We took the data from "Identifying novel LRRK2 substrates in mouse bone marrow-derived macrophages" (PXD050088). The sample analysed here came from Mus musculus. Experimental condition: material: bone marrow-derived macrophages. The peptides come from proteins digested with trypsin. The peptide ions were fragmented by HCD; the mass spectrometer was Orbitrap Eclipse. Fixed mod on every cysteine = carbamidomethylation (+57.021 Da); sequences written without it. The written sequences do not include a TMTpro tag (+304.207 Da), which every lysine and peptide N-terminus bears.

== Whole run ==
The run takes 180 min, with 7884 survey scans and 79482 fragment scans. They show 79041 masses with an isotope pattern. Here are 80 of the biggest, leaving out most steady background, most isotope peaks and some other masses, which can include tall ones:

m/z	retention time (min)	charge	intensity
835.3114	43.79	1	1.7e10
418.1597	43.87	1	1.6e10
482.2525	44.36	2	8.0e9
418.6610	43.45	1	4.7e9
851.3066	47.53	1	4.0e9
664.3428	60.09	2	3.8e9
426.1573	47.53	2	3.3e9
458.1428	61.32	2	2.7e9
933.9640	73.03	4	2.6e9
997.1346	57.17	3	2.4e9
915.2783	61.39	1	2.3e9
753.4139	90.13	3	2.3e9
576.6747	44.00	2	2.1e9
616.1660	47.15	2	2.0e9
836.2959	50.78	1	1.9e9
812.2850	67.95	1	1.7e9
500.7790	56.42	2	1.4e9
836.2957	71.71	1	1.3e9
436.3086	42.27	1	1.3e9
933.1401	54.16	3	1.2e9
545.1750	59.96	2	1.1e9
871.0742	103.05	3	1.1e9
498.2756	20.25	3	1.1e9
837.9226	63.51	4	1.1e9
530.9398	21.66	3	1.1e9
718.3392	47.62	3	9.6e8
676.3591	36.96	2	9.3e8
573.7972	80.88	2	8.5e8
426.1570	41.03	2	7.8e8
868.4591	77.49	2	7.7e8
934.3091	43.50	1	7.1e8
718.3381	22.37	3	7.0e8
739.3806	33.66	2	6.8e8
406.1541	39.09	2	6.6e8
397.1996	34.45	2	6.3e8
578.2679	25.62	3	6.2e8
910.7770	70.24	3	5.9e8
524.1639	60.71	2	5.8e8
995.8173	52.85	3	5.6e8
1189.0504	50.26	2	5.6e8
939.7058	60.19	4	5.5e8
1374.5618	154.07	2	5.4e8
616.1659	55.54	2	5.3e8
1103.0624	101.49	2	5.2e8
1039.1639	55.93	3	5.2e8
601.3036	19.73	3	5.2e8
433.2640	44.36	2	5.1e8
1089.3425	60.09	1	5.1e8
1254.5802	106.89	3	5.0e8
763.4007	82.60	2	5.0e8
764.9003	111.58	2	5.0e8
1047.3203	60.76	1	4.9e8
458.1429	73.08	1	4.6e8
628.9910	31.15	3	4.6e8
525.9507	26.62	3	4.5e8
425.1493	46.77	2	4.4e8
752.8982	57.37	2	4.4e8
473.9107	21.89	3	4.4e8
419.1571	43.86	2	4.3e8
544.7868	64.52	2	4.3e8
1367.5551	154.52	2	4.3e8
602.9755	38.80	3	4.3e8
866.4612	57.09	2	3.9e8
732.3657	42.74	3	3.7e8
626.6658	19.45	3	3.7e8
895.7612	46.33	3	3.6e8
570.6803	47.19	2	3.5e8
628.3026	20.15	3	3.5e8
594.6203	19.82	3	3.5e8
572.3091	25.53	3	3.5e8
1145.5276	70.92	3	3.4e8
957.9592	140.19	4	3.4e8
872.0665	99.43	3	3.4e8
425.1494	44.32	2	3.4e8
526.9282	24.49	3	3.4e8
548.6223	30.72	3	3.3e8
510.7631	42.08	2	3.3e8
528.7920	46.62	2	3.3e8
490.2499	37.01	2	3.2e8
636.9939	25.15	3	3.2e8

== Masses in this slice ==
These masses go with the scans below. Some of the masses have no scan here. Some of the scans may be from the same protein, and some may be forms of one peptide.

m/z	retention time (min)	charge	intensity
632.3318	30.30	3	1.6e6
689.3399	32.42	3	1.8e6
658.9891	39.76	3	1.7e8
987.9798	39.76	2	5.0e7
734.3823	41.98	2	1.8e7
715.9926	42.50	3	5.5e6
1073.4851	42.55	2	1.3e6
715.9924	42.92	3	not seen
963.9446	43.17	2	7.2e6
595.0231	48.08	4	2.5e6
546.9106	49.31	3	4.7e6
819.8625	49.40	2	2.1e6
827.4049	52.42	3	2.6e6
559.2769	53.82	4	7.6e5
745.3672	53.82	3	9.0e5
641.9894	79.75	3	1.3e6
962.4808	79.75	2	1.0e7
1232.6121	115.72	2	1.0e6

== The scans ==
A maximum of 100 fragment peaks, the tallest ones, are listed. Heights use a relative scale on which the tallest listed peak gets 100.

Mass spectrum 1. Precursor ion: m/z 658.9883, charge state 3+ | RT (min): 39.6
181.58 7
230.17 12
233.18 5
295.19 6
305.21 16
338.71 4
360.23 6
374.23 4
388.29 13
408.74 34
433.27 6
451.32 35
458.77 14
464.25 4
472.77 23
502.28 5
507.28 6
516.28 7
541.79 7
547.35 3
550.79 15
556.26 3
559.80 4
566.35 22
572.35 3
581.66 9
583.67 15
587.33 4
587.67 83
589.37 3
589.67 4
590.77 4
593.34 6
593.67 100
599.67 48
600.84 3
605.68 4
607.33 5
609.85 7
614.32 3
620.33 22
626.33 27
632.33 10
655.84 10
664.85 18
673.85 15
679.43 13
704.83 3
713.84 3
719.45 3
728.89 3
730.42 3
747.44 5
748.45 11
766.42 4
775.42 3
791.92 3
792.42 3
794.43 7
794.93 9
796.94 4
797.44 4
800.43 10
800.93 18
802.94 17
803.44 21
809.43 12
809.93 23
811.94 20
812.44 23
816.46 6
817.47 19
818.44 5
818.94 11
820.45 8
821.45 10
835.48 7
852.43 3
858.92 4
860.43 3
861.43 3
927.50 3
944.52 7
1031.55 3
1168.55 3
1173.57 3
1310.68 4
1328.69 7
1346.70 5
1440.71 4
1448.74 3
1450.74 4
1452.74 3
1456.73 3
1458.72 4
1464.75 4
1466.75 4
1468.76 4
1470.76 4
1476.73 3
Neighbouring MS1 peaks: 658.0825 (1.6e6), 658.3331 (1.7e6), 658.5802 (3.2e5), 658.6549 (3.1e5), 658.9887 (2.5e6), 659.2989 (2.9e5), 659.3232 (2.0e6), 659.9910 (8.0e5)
Rank 1: QRSAS(ph)QSS(ph)LDK (confidence 0.95)
Fragment matches: 295.19 is b2++, 305.21 is tag ion, 338.71 is b3++, 374.23 is b4++, 408.74 is b5-H3PO4++, 433.27 is b1, 451.32 is y1, 472.77 is b6-H3PO4++, 516.28 is b7-H3PO4++, 556.26 is b7-H2O++, 566.35 is y2, 572.35 is b2-NH3, 589.37 is b2, 626.33 is precursor-H3PO4+++, 679.43 is y3, 713.84 is b10-H3PO4++, 719.45 is a4, 730.42 is b4-NH3, 747.44 is b4, 748.45 is y4-H3PO4, 816.46 is b5-H3PO4, 835.48 is y5-H3PO4, 944.52 is b6-H3PO4, 1031.55 is b7-H3PO4

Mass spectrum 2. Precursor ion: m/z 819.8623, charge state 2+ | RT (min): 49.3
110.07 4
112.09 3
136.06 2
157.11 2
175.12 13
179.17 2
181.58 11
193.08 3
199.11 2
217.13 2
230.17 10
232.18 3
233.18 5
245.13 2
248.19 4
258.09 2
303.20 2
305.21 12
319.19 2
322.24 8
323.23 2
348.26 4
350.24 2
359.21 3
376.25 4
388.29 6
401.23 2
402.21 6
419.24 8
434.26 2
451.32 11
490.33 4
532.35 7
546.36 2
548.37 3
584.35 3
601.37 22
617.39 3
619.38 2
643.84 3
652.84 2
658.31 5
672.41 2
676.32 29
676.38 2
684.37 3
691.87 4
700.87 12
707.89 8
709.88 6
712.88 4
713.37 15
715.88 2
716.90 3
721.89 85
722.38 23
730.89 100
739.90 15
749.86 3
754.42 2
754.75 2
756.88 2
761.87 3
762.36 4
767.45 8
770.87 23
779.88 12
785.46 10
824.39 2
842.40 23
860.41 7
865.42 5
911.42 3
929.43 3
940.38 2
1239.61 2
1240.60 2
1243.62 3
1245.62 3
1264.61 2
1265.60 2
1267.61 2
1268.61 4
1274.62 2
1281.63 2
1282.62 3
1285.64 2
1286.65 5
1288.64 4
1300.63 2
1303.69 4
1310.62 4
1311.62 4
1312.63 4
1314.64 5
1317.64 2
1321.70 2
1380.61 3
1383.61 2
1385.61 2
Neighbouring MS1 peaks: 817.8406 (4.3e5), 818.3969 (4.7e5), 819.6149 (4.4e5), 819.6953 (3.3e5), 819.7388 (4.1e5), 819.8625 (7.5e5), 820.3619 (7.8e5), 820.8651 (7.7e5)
Rank 1: ARS(ph)PS(ph)PCPFR (confidence 0.99)
Fragment matches: 112.09 is immonium R-NH3, 157.11 is y1-H2O, 175.12 is y1, 305.21 is tag ion, 348.26 is a1, 376.25 is b1, 401.23 is y3-H2O, 402.21 is y3-NH3, 419.24 is y3, 532.35 is b2, 601.37 is b3-H3PO4, 676.32 is y5, 770.87 is precursor-H3PO4++, 842.40 is y7-H3PO4, 865.42 is b5-H3PO4, 940.38 is y7

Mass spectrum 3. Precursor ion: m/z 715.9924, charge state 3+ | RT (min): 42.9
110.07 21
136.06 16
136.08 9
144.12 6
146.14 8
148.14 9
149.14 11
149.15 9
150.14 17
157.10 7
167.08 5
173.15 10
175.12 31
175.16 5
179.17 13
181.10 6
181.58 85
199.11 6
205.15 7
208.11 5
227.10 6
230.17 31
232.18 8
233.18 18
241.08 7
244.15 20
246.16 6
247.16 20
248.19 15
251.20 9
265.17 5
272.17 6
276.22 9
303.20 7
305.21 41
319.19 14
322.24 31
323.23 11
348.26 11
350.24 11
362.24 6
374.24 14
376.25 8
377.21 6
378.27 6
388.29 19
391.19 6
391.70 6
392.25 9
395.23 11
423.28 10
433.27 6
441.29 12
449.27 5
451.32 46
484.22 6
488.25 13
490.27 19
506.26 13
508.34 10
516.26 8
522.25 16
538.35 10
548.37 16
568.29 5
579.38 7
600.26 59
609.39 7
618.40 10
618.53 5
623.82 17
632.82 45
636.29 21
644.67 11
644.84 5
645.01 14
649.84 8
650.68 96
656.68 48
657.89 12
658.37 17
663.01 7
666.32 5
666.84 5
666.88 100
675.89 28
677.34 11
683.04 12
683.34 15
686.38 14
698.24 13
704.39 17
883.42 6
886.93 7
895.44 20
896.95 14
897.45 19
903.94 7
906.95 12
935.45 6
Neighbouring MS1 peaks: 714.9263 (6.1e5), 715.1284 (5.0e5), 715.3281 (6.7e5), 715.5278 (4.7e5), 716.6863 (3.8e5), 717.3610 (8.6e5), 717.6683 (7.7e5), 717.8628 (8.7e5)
Rank 1: SGT(ph)AT(ph)PQRSGSISNYR (confidence 0.20); alternatively SGTAT(ph)PQRSGSIS(ph)NYR (confidence 0.15); alternatively SGTAT(ph)PQRS(ph)GSISNYR (confidence 0.15); alternatively SGTAT(ph)PQRSGS(ph)ISNYR (confidence 0.10)
The doubt is over which residue is modified.
Fragment matches, taking the likeliest candidate: 136.08 is immonium Y, 175.12 is y1, 305.21 is tag ion, 392.25 is b1, 449.27 is b2, 623.82 is y11-H2O++, 632.82 is y11++, 683.34 is precursor-H3PO4+++, 883.42 is y8

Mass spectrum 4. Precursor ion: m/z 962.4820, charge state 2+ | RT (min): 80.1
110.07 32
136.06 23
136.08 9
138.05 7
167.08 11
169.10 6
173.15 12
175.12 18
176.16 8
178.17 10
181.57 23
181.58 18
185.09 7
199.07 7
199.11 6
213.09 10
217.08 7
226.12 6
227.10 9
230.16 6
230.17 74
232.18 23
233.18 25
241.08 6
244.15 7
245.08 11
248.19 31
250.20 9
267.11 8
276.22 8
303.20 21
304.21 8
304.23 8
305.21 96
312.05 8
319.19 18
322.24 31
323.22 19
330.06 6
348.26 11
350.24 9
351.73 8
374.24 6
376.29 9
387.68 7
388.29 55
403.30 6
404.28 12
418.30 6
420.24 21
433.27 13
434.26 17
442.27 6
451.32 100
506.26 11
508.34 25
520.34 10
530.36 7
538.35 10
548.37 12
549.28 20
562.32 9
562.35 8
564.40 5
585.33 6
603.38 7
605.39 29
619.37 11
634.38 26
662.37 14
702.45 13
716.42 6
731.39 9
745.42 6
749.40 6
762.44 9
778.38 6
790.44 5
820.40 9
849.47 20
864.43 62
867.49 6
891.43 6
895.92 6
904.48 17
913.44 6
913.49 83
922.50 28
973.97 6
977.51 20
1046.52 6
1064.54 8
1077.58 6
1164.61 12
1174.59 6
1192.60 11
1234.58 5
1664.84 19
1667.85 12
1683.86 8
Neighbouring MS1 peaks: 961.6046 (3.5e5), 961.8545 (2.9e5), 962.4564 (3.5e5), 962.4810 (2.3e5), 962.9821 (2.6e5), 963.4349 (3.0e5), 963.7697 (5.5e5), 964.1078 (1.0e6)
Rank 1: DELSDISQGGS(ph)K (confidence 0.99)
Fragment matches: 305.21 is tag ion, 420.24 is b1, 451.32 is y1, 520.34 is y2-H3PO4, 549.28 is b2, 662.37 is b3, 731.39 is b4-H2O, 749.40 is b4, 762.44 is y5-H3PO4, 849.47 is y6-H3PO4, 864.43 is b5, 913.49 is precursor-H3PO4++, 977.51 is b6, 1064.54 is b7, 1077.58 is y8-H3PO4, 1164.61 is y9-H3PO4, 1174.59 is b8-H2O, 1192.60 is b8

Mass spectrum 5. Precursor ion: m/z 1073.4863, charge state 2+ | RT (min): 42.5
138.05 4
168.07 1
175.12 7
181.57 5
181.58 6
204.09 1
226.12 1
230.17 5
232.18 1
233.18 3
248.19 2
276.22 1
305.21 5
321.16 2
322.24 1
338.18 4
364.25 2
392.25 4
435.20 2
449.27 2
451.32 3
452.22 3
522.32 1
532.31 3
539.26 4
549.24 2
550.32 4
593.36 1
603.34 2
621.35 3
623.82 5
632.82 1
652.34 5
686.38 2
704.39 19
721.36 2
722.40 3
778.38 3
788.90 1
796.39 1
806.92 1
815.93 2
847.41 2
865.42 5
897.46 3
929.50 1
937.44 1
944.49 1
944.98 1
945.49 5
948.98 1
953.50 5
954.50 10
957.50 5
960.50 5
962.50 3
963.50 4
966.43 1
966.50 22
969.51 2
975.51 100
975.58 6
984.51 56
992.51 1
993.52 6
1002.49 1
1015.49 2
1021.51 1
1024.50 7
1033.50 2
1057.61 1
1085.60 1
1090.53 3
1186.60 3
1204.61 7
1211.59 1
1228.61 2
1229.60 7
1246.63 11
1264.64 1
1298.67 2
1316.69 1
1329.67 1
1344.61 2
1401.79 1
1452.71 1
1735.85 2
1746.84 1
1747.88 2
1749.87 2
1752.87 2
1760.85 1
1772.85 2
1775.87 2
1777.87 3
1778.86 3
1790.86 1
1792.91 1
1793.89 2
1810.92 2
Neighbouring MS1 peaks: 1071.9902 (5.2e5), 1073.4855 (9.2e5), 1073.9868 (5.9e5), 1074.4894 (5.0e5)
Rank 1: SGTAT(ph)PQRSGS(ph)ISNYR (confidence 0.70); alternatively SGTAT(ph)PQRS(ph)GSISNYR (confidence 0.25)
The doubt is over which residue is modified.
Fragment matches, taking the likeliest candidate: 175.12 is y1, 305.21 is tag ion, 321.16 is y2-NH3, 338.18 is y2, 364.25 is a1, 392.25 is b1, 435.20 is y3-NH3, 449.27 is b2, 452.22 is y3, 522.32 is a3, 532.31 is b3-H2O, 539.26 is y4, 550.32 is b3, 593.36 is a4, 603.34 is b4-H2O, 621.35 is b4, 623.82 is y11-H3PO4++, 652.34 is y5, 704.39 is b5-H3PO4, 721.36 is y6-H3PO4, 778.38 is y7-H3PO4, 865.42 is y8-H3PO4, 929.50 is b7-H3PO4, 937.44 is b15-H3PO4++, 1021.51 is y9-H3PO4, 1024.50 is precursor-H3PO4++, 1085.60 is b8-H3PO4, 1246.63 is y11-H3PO4, 1344.61 is y11

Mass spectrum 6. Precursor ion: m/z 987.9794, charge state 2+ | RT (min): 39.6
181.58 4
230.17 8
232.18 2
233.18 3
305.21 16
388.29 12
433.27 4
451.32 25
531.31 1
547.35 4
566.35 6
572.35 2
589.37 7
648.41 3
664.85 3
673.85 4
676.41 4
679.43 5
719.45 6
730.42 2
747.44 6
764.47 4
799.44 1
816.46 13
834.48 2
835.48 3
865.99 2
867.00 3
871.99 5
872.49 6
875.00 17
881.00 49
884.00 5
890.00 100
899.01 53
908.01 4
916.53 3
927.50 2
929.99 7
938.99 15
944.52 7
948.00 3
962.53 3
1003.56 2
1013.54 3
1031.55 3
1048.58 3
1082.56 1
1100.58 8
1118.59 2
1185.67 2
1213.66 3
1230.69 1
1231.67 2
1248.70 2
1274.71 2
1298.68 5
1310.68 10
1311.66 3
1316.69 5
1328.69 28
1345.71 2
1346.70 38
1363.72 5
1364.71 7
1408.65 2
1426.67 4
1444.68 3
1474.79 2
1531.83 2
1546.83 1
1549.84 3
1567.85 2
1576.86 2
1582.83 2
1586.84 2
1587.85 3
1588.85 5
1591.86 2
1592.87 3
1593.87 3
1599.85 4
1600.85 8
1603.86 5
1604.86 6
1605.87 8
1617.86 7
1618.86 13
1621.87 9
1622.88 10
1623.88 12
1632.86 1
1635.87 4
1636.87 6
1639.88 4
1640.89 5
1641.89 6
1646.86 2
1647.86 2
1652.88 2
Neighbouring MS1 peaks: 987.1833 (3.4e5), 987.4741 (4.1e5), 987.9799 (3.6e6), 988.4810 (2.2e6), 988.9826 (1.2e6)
The same neutral mass as scan 1, in a different charge state and at about the same time. A modification may sit on another residue here, which would move the fragments between the two sites. Shared peaks include that scan's b1, b2, b4, y1, y2 and y3.
Rank 1: QRSASQS(ph)S(ph)LDK (confidence 0.70); alternatively QRSAS(ph)QSS(ph)LDK (confidence 0.25)
The doubt is over which residue is modified.
Fragment matches, taking the likeliest candidate: 305.21 is tag ion, 433.27 is b1, 451.32 is y1, 566.35 is y2, 572.35 is b2-NH3, 589.37 is b2, 648.41 is a3, 676.41 is b3, 679.43 is y3, 719.45 is a4, 730.42 is b4-NH3, 747.44 is b4, 816.46 is b5-H2O, 834.48 is b5, 938.99 is precursor-H3PO4++, 944.52 is b6-H2O, 962.53 is b6, 1031.55 is b7-H3PO4, 1426.67 is b10-H3PO4

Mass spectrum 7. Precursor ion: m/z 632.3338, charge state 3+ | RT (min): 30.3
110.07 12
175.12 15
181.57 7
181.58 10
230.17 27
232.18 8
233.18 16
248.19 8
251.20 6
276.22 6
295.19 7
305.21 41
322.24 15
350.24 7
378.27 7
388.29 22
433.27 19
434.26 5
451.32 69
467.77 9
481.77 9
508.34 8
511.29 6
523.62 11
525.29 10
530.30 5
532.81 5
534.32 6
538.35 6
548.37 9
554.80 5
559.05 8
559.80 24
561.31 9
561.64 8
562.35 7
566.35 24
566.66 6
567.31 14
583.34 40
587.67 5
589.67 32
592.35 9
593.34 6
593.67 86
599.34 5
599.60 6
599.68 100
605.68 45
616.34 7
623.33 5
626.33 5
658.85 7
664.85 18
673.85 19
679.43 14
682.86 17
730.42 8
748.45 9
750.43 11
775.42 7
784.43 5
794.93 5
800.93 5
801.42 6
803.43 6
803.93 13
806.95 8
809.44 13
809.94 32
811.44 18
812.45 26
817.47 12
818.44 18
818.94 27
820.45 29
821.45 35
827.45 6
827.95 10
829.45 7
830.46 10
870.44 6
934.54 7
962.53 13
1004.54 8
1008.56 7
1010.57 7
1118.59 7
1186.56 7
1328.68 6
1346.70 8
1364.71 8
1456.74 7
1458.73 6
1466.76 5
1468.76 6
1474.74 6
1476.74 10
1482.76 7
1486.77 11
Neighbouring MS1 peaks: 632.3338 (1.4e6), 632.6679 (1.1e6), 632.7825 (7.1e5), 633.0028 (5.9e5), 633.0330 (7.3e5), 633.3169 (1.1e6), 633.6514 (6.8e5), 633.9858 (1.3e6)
Compared with scan 1, this peptide measures about 79.96 Da lighter. Recurring here: scan 1's b1, b2++, y1, y2 and y3.
Rank 1: QRSASQSS(ph)LDK (confidence 0.95)
Fragment matches: 295.19 is b2++, 305.21 is tag ion, 433.27 is b1, 451.32 is y1, 481.77 is b6++, 525.29 is b7++, 559.80 is b8-H3PO4++, 561.31 is y8-H3PO4++, 566.35 is y2, 599.68 is precursor-H3PO4+++, 616.34 is b9-H3PO4++, 626.33 is precursor-H2O+++, 673.85 is b10-H3PO4++, 679.43 is y3, 730.42 is b4-NH3, 748.45 is y4-H3PO4, 934.54 is a6, 962.53 is b6, 1118.59 is b8-H3PO4, 1346.70 is b10-H3PO4

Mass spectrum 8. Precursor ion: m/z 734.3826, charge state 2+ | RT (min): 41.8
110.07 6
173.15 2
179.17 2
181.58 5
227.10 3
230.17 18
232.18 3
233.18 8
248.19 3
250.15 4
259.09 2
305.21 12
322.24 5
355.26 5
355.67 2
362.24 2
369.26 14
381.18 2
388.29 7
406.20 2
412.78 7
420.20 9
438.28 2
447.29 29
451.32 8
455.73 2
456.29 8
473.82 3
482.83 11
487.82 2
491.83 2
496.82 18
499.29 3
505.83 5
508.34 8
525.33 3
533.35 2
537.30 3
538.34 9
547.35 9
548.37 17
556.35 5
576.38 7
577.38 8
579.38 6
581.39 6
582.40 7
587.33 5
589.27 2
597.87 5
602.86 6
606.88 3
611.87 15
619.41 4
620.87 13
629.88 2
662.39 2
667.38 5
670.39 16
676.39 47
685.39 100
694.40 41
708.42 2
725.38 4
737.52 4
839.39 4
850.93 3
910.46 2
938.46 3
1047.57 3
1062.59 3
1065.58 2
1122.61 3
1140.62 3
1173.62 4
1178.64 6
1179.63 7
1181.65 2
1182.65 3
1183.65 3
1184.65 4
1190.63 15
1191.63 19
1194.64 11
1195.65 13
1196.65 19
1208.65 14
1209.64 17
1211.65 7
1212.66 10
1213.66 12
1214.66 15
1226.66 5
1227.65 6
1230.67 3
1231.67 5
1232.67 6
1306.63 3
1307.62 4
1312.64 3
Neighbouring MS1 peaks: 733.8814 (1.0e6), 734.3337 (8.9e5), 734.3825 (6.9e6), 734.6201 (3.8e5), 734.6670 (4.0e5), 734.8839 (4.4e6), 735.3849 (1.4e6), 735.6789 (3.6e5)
Rank 1: unassigned

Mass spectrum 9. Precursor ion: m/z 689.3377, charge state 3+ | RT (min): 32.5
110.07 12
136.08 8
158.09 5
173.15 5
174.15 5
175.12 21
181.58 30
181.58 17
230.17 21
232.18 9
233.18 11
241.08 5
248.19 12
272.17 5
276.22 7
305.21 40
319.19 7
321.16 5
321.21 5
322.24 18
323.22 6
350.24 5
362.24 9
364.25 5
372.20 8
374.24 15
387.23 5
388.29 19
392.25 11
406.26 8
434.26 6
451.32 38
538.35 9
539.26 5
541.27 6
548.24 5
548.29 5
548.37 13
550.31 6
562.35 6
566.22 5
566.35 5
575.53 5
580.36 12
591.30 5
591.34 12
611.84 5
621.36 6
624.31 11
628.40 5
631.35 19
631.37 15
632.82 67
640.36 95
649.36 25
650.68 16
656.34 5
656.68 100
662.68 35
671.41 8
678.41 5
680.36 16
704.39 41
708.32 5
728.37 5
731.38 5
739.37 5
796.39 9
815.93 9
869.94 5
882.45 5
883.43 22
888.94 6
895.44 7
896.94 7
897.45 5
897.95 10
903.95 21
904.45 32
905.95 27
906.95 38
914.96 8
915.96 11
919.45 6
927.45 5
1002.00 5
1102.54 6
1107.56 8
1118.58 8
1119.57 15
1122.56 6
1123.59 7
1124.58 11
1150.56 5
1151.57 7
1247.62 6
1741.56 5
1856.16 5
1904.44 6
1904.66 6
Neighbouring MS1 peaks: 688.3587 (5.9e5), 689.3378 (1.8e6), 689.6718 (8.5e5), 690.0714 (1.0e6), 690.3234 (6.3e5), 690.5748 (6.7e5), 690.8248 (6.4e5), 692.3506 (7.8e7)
Rank 1: SGTAT(ph)PQRSGSISNYR (confidence 0.99)
Fragment matches: 136.08 is immonium Y, 158.09 is y1-NH3, 175.12 is y1, 305.21 is tag ion, 321.16 is y2-NH3, 364.25 is a1, 372.20 is internal-QRS, 392.25 is b1, 539.26 is y4, 550.31 is b3, 621.36 is b4, 624.31 is y11-NH3++, 632.82 is y11++, 656.68 is precursor-H3PO4+++, 704.39 is b5-H3PO4, 739.37 is y6, 796.39 is y7, 815.93 is b14-H3PO4++, 883.43 is y8, 897.45 is b15-H3PO4++, 897.95 is b15-H3PO4++ iso1, 1150.56 is y10-NH3, 1151.57 is y10-NH3 iso1, 1247.62 is y11-NH3

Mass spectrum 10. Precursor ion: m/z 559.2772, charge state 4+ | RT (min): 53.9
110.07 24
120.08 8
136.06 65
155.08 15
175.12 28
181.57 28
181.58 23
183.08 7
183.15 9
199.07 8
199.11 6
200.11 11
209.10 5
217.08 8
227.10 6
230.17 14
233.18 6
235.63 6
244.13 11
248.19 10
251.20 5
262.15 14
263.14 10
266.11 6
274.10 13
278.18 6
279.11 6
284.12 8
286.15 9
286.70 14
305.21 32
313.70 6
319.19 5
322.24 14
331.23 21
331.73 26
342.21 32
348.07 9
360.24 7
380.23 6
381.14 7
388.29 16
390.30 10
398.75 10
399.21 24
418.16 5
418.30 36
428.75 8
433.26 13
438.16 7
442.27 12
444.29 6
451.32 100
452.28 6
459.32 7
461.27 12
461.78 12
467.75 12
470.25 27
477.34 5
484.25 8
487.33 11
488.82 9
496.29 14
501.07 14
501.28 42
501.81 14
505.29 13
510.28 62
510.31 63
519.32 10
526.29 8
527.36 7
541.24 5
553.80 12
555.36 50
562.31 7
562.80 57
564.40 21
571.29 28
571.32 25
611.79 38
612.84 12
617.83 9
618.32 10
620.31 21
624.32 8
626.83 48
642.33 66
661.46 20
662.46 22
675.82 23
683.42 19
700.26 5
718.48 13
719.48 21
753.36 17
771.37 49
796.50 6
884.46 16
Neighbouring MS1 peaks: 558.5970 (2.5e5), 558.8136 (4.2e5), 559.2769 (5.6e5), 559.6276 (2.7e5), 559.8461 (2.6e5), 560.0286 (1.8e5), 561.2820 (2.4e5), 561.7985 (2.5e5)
Rank 1: LHQLS(ph)GSDQLEATAHSR (confidence 0.85); alternatively LHQLSGS(ph)DQLEATAHSR (confidence 0.10)
The doubt is over which residue is modified.
Fragment matches, taking the likeliest candidate: 110.07 is immonium H, 175.12 is y1, 200.11 is y3++, 235.63 is y4++, 244.13 is internal-ATA, 262.15 is y2, 278.18 is b2++, 286.15 is y5++, 305.21 is tag ion, 342.21 is b3++, 390.30 is a1, 398.75 is b4++, 399.21 is y3, 418.30 is b1, 433.26 is b5-H3PO4++, 461.78 is b6-H3PO4++, 470.25 is y4, 505.29 is b7-H3PO4++, 527.36 is a2, 555.36 is b2, 562.80 is b8-H3PO4++, 571.29 is y5, 611.79 is b8++, 624.32 is y6-H2O, 626.83 is b9-H3PO4++, 642.33 is y6, 675.82 is b9++, 683.42 is b3, 753.36 is y7-H2O, 771.37 is y7, 796.50 is b4, 884.46 is y8

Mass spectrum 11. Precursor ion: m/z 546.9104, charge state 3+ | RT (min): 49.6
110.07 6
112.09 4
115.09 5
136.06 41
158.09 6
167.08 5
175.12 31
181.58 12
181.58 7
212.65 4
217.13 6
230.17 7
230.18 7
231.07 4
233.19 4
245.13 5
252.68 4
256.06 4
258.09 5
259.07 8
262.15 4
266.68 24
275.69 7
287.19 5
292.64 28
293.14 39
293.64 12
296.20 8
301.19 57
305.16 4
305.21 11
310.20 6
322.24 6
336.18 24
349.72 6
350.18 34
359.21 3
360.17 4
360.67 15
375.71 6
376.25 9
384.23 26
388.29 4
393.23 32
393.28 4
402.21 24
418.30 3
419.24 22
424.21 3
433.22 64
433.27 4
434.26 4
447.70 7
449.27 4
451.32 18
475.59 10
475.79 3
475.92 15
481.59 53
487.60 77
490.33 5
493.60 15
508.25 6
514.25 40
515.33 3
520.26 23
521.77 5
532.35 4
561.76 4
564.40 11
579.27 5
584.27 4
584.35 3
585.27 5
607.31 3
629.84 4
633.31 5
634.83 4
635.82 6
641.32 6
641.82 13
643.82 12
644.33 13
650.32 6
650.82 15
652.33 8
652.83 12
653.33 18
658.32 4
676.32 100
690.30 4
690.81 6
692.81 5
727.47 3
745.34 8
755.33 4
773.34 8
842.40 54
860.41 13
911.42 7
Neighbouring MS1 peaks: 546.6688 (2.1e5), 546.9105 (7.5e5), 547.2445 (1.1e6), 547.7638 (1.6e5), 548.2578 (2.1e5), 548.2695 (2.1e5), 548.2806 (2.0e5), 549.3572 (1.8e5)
Same neutral mass as scan 2, at another charge and at about the same time. Shared peaks include scan 2's b1, b2, y1, y3 and y5.
Rank 1: ARS(ph)PS(ph)PCPFR (confidence 0.99)
Fragment matches: 112.09 is immonium R-NH3, 158.09 is y1-NH3, 175.12 is y1, 266.68 is b2++, 301.19 is b3-H3PO4++, 305.16 is y2-NH3, 305.21 is tag ion, 349.72 is b4-H3PO4++, 350.18 is b3++, 376.25 is b1, 402.21 is y3-NH3, 419.24 is y3, 433.22 is b5-H3PO4++, 514.25 is precursor-H3PO4+++, 515.33 is b2-NH3, 532.35 is b2, 561.76 is b7-H3PO4++, 579.27 is y4, 676.32 is y5, 745.34 is y6-H3PO4, 842.40 is y7-H3PO4

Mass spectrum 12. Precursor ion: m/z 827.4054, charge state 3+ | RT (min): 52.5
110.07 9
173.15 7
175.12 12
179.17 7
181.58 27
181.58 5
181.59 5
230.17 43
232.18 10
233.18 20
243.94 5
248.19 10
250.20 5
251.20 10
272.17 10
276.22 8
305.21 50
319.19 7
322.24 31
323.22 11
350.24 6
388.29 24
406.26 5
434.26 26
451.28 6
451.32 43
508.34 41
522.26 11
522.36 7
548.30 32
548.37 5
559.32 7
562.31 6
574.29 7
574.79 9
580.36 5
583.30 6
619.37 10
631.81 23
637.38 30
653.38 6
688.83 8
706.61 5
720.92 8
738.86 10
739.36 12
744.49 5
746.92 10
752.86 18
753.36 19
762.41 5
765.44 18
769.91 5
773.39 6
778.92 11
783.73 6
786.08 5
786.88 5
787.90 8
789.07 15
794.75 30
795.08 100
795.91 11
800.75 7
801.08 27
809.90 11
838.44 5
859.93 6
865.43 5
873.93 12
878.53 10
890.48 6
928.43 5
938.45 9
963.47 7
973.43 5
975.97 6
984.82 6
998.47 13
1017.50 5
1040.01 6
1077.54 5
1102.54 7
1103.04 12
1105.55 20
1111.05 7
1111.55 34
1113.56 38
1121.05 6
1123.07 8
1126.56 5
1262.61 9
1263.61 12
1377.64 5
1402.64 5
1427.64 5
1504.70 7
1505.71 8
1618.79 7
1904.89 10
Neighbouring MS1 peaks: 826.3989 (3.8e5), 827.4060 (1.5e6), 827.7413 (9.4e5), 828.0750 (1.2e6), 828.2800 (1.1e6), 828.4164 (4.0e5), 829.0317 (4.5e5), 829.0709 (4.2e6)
Rank 1: AVEQEDELSDISQGGS(ph)K (confidence 0.50); alternatively AVEQEDELSDIS(ph)QGGSK (confidence 0.30); alternatively AVEQEDELS(ph)DISQGGSK (confidence 0.10)
The doubt is over which residue is modified.
Fragment matches, taking the likeliest candidate: 305.21 is tag ion, 451.32 is y1, 522.26 is y7-NH3++, 631.81 is y9++, 752.86 is y11++, 753.36 is y11++ iso1, 794.75 is precursor-H3PO4+++, 1077.54 is a7, 1105.55 is b7, 1262.61 is y9, 1263.61 is y9 iso1, 1402.64 is b10-H2O, 1504.70 is y11, 1505.71 is y11 iso1

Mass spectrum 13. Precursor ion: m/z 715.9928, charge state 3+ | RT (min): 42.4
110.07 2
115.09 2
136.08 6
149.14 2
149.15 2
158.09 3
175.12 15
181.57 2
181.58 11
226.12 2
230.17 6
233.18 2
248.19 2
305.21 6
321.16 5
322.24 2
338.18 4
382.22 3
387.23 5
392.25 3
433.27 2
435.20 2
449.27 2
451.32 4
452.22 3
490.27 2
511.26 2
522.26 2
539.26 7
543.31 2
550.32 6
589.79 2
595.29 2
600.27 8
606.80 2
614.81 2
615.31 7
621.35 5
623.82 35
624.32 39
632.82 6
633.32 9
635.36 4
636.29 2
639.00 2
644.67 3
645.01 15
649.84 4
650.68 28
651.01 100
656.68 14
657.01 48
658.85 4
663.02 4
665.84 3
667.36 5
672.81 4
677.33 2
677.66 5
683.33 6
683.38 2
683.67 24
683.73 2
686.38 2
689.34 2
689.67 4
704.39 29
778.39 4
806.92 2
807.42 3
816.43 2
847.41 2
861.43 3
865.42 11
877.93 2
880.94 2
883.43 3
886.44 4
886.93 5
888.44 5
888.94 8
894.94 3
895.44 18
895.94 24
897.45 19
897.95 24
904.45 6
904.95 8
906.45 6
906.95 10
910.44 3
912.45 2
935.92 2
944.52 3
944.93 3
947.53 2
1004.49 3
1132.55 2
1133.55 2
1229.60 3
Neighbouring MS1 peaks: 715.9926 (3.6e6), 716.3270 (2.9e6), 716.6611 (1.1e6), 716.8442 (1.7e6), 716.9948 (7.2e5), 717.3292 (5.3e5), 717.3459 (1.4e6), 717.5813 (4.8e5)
Against scan 9, the neutral mass is about 79.97 Da heavier. Shared peaks include scan 9's b1, b3, b4, y1 and y4. Moved by the same mass, divided by the ion's charge: scan 9's y11++ to 672.81.
Rank 1: SGTAT(ph)PQRSGS(ph)ISNYR (confidence 0.65); alternatively SGTAT(ph)PQRS(ph)GSISNYR (confidence 0.20); alternatively SGTAT(ph)PQRSGSIS(ph)NYR (confidence 0.10)
The doubt is over which residue is modified.
Fragment matches, taking the likeliest candidate: 136.08 is immonium Y, 158.09 is y1-NH3, 175.12 is y1, 305.21 is tag ion, 321.16 is y2-NH3, 338.18 is y2, 382.22 is internal-PQR, 392.25 is b1, 435.20 is y3-NH3, 449.27 is b2, 452.22 is y3, 511.26 is y9-H3PO4++, 539.26 is y4, 543.31 is b8-H3PO4++, 550.32 is b3, 621.35 is b4, 623.82 is y11-H3PO4++, 624.32 is y11-H3PO4++ iso1, 672.81 is y11++, 683.33 is precursor-H3PO4+++, 704.39 is b5-H3PO4, 778.39 is y7-H3PO4, 865.42 is y8-H3PO4

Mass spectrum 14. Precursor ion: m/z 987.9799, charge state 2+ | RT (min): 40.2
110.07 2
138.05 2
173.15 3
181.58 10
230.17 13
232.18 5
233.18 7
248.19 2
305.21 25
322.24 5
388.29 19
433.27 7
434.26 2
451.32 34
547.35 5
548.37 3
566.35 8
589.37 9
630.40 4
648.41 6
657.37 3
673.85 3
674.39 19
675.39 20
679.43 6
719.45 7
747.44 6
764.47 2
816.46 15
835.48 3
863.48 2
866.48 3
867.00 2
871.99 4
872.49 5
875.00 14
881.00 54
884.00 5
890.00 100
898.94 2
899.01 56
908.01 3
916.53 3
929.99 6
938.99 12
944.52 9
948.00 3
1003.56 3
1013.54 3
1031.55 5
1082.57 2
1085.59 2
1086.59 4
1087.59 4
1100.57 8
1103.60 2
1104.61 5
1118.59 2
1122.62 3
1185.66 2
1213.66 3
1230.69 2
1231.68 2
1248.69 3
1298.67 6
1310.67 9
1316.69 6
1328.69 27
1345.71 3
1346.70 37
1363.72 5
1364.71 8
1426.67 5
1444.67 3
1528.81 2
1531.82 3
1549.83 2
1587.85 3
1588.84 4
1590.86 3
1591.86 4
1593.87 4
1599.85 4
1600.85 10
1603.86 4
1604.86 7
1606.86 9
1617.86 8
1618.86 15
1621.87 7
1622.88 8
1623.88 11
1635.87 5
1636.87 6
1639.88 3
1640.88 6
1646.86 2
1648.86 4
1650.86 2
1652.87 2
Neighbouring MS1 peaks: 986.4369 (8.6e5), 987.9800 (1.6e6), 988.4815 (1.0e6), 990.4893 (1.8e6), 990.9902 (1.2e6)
Same neutral mass as scan 1, in a different charge state. The peaks in common include that scan's b1, b2, b4, y1, y2 and y3.
Rank 1: QRSAS(ph)QSS(ph)LDK (confidence 0.80)
Fragment matches: 305.21 is tag ion, 433.27 is b1, 451.32 is y1, 566.35 is y2, 589.37 is b2, 648.41 is a3, 679.43 is y3, 719.45 is a4, 747.44 is b4, 816.46 is b5-H3PO4, 835.48 is y5-H3PO4, 938.99 is precursor-H3PO4++, 944.52 is b6-H3PO4, 1031.55 is b7-H3PO4, 1426.67 is b10-H3PO4

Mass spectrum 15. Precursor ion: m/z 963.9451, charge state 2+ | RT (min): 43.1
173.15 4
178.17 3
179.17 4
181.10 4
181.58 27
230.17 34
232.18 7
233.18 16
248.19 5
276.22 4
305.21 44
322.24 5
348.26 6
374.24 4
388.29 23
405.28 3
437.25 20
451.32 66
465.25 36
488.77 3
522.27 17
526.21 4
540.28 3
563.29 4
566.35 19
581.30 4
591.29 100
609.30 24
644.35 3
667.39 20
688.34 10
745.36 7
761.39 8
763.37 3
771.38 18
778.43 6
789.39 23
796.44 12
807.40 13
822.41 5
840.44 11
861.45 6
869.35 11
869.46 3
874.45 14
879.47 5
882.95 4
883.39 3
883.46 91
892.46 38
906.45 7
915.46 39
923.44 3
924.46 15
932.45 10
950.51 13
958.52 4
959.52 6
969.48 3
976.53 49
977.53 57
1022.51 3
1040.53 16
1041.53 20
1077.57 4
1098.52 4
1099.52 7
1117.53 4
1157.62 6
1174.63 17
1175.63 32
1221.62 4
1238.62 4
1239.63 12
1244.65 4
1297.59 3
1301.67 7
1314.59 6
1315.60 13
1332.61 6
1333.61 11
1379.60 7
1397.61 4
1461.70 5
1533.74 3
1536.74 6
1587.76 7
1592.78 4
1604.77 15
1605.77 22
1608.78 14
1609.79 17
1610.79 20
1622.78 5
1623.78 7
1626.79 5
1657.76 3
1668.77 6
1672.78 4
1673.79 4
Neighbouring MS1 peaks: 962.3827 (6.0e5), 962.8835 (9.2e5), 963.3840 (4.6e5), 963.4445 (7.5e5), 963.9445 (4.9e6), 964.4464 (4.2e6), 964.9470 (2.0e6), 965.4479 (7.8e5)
Rank 1: CGS(ph)PTPM(ox)ETDK (confidence 0.90); alternatively CGSPT(ph)PM(ox)ETDK (confidence 0.05)
The doubt is over which residue is modified.
Fragment matches, taking the likeliest candidate: 305.21 is tag ion, 437.25 is a1, 451.32 is y1, 465.25 is b1, 522.27 is b2, 566.35 is y2, 591.29 is b3-H3PO4, 667.39 is y3, 688.34 is b4-H3PO4, 778.43 is y4-H2O, 789.39 is b5-H3PO4, 796.44 is y4, 869.35 is b5-H2O, 879.47 is y5-CH4SO, 976.53 is y6-CH4SO, 977.53 is y6-CH4SO iso1, 1022.51 is y6-H2O, 1040.53 is y6, 1041.53 is y6 iso1, 1077.57 is y7-CH4SO, 1174.63 is y8-CH4SO, 1238.62 is y8

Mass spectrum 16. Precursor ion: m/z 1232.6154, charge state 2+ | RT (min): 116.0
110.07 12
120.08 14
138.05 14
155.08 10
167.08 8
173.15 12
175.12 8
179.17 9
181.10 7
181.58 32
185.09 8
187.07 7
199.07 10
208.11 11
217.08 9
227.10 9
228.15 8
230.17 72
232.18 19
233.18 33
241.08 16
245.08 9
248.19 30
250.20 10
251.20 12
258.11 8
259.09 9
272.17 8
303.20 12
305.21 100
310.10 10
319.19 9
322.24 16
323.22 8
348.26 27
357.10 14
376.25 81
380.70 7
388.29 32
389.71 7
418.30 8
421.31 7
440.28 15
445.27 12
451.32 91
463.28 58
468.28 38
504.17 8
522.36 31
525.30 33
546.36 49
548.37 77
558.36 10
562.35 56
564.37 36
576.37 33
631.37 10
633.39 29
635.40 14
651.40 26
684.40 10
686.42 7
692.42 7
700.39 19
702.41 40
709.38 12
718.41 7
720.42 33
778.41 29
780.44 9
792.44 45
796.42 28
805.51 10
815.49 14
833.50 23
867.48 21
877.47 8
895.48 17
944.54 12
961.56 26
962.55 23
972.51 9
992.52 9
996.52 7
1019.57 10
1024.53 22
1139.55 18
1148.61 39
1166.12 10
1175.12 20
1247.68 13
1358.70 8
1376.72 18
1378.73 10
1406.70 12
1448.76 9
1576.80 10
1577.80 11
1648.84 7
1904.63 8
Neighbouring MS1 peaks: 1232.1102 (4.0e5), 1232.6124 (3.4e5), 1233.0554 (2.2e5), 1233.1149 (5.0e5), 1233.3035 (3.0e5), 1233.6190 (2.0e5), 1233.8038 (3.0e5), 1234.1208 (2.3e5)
Rank 1: no confident match

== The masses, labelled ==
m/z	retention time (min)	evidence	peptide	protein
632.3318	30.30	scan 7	QRSASQSS(ph)LDK	Spag9
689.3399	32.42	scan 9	SGTAT(ph)PQRSGSISNYR	Prkaa1
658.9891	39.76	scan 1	QRSAS(ph)QSS(ph)LDK	Spag9
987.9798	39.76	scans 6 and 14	QRSAS(ph)QSS(ph)LDK (uncertain)	Spag9, if the peptide is right
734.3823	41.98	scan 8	not assigned	-
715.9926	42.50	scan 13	SGTAT(ph)PQRSGS(ph)ISNYR (site uncertain)	Prkaa1
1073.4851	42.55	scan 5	SGTAT(ph)PQRSGS(ph)ISNYR (site uncertain)	Prkaa1
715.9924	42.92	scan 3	SGT(ph)AT(ph)PQRSGSISNYR (only a guess)	Prkaa1, if the peptide is right
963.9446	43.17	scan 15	CGS(ph)PTPM(ox)ETDK (site uncertain)	Itpkb
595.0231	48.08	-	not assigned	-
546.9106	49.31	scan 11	ARS(ph)PS(ph)PCPFR	Itpkb
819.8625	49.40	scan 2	ARS(ph)PS(ph)PCPFR	Itpkb
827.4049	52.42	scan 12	AVEQEDELSDISQGGS(ph)K (site uncertain)	Spag9
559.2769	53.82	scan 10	LHQLS(ph)GSDQLEATAHSR (site uncertain)	Spag9
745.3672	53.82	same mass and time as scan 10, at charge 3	LHQLS(ph)GSDQLEATAHSR (site uncertain)	Spag9
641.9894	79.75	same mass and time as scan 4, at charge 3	DELSDISQGGS(ph)K	Spag9
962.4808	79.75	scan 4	DELSDISQGGS(ph)K	Spag9
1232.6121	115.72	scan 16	not assigned	-

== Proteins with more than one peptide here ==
- Scans 1, 4, 6, 7, 10 and 12: 4 peptides of C-Jun-amino-terminal kinase-interacting protein 4 (Spag9, Q58A65). These scans cover residues 179-195, 257-273 and 726-736 of its 1321 residues. Scan 14 may belong here too.
- Scans 2, 11 and 15: 2 peptides of Kinase (Itpkb, B2RXC2). These scans cover residues 177-186 and 272-282 of its 942 residues.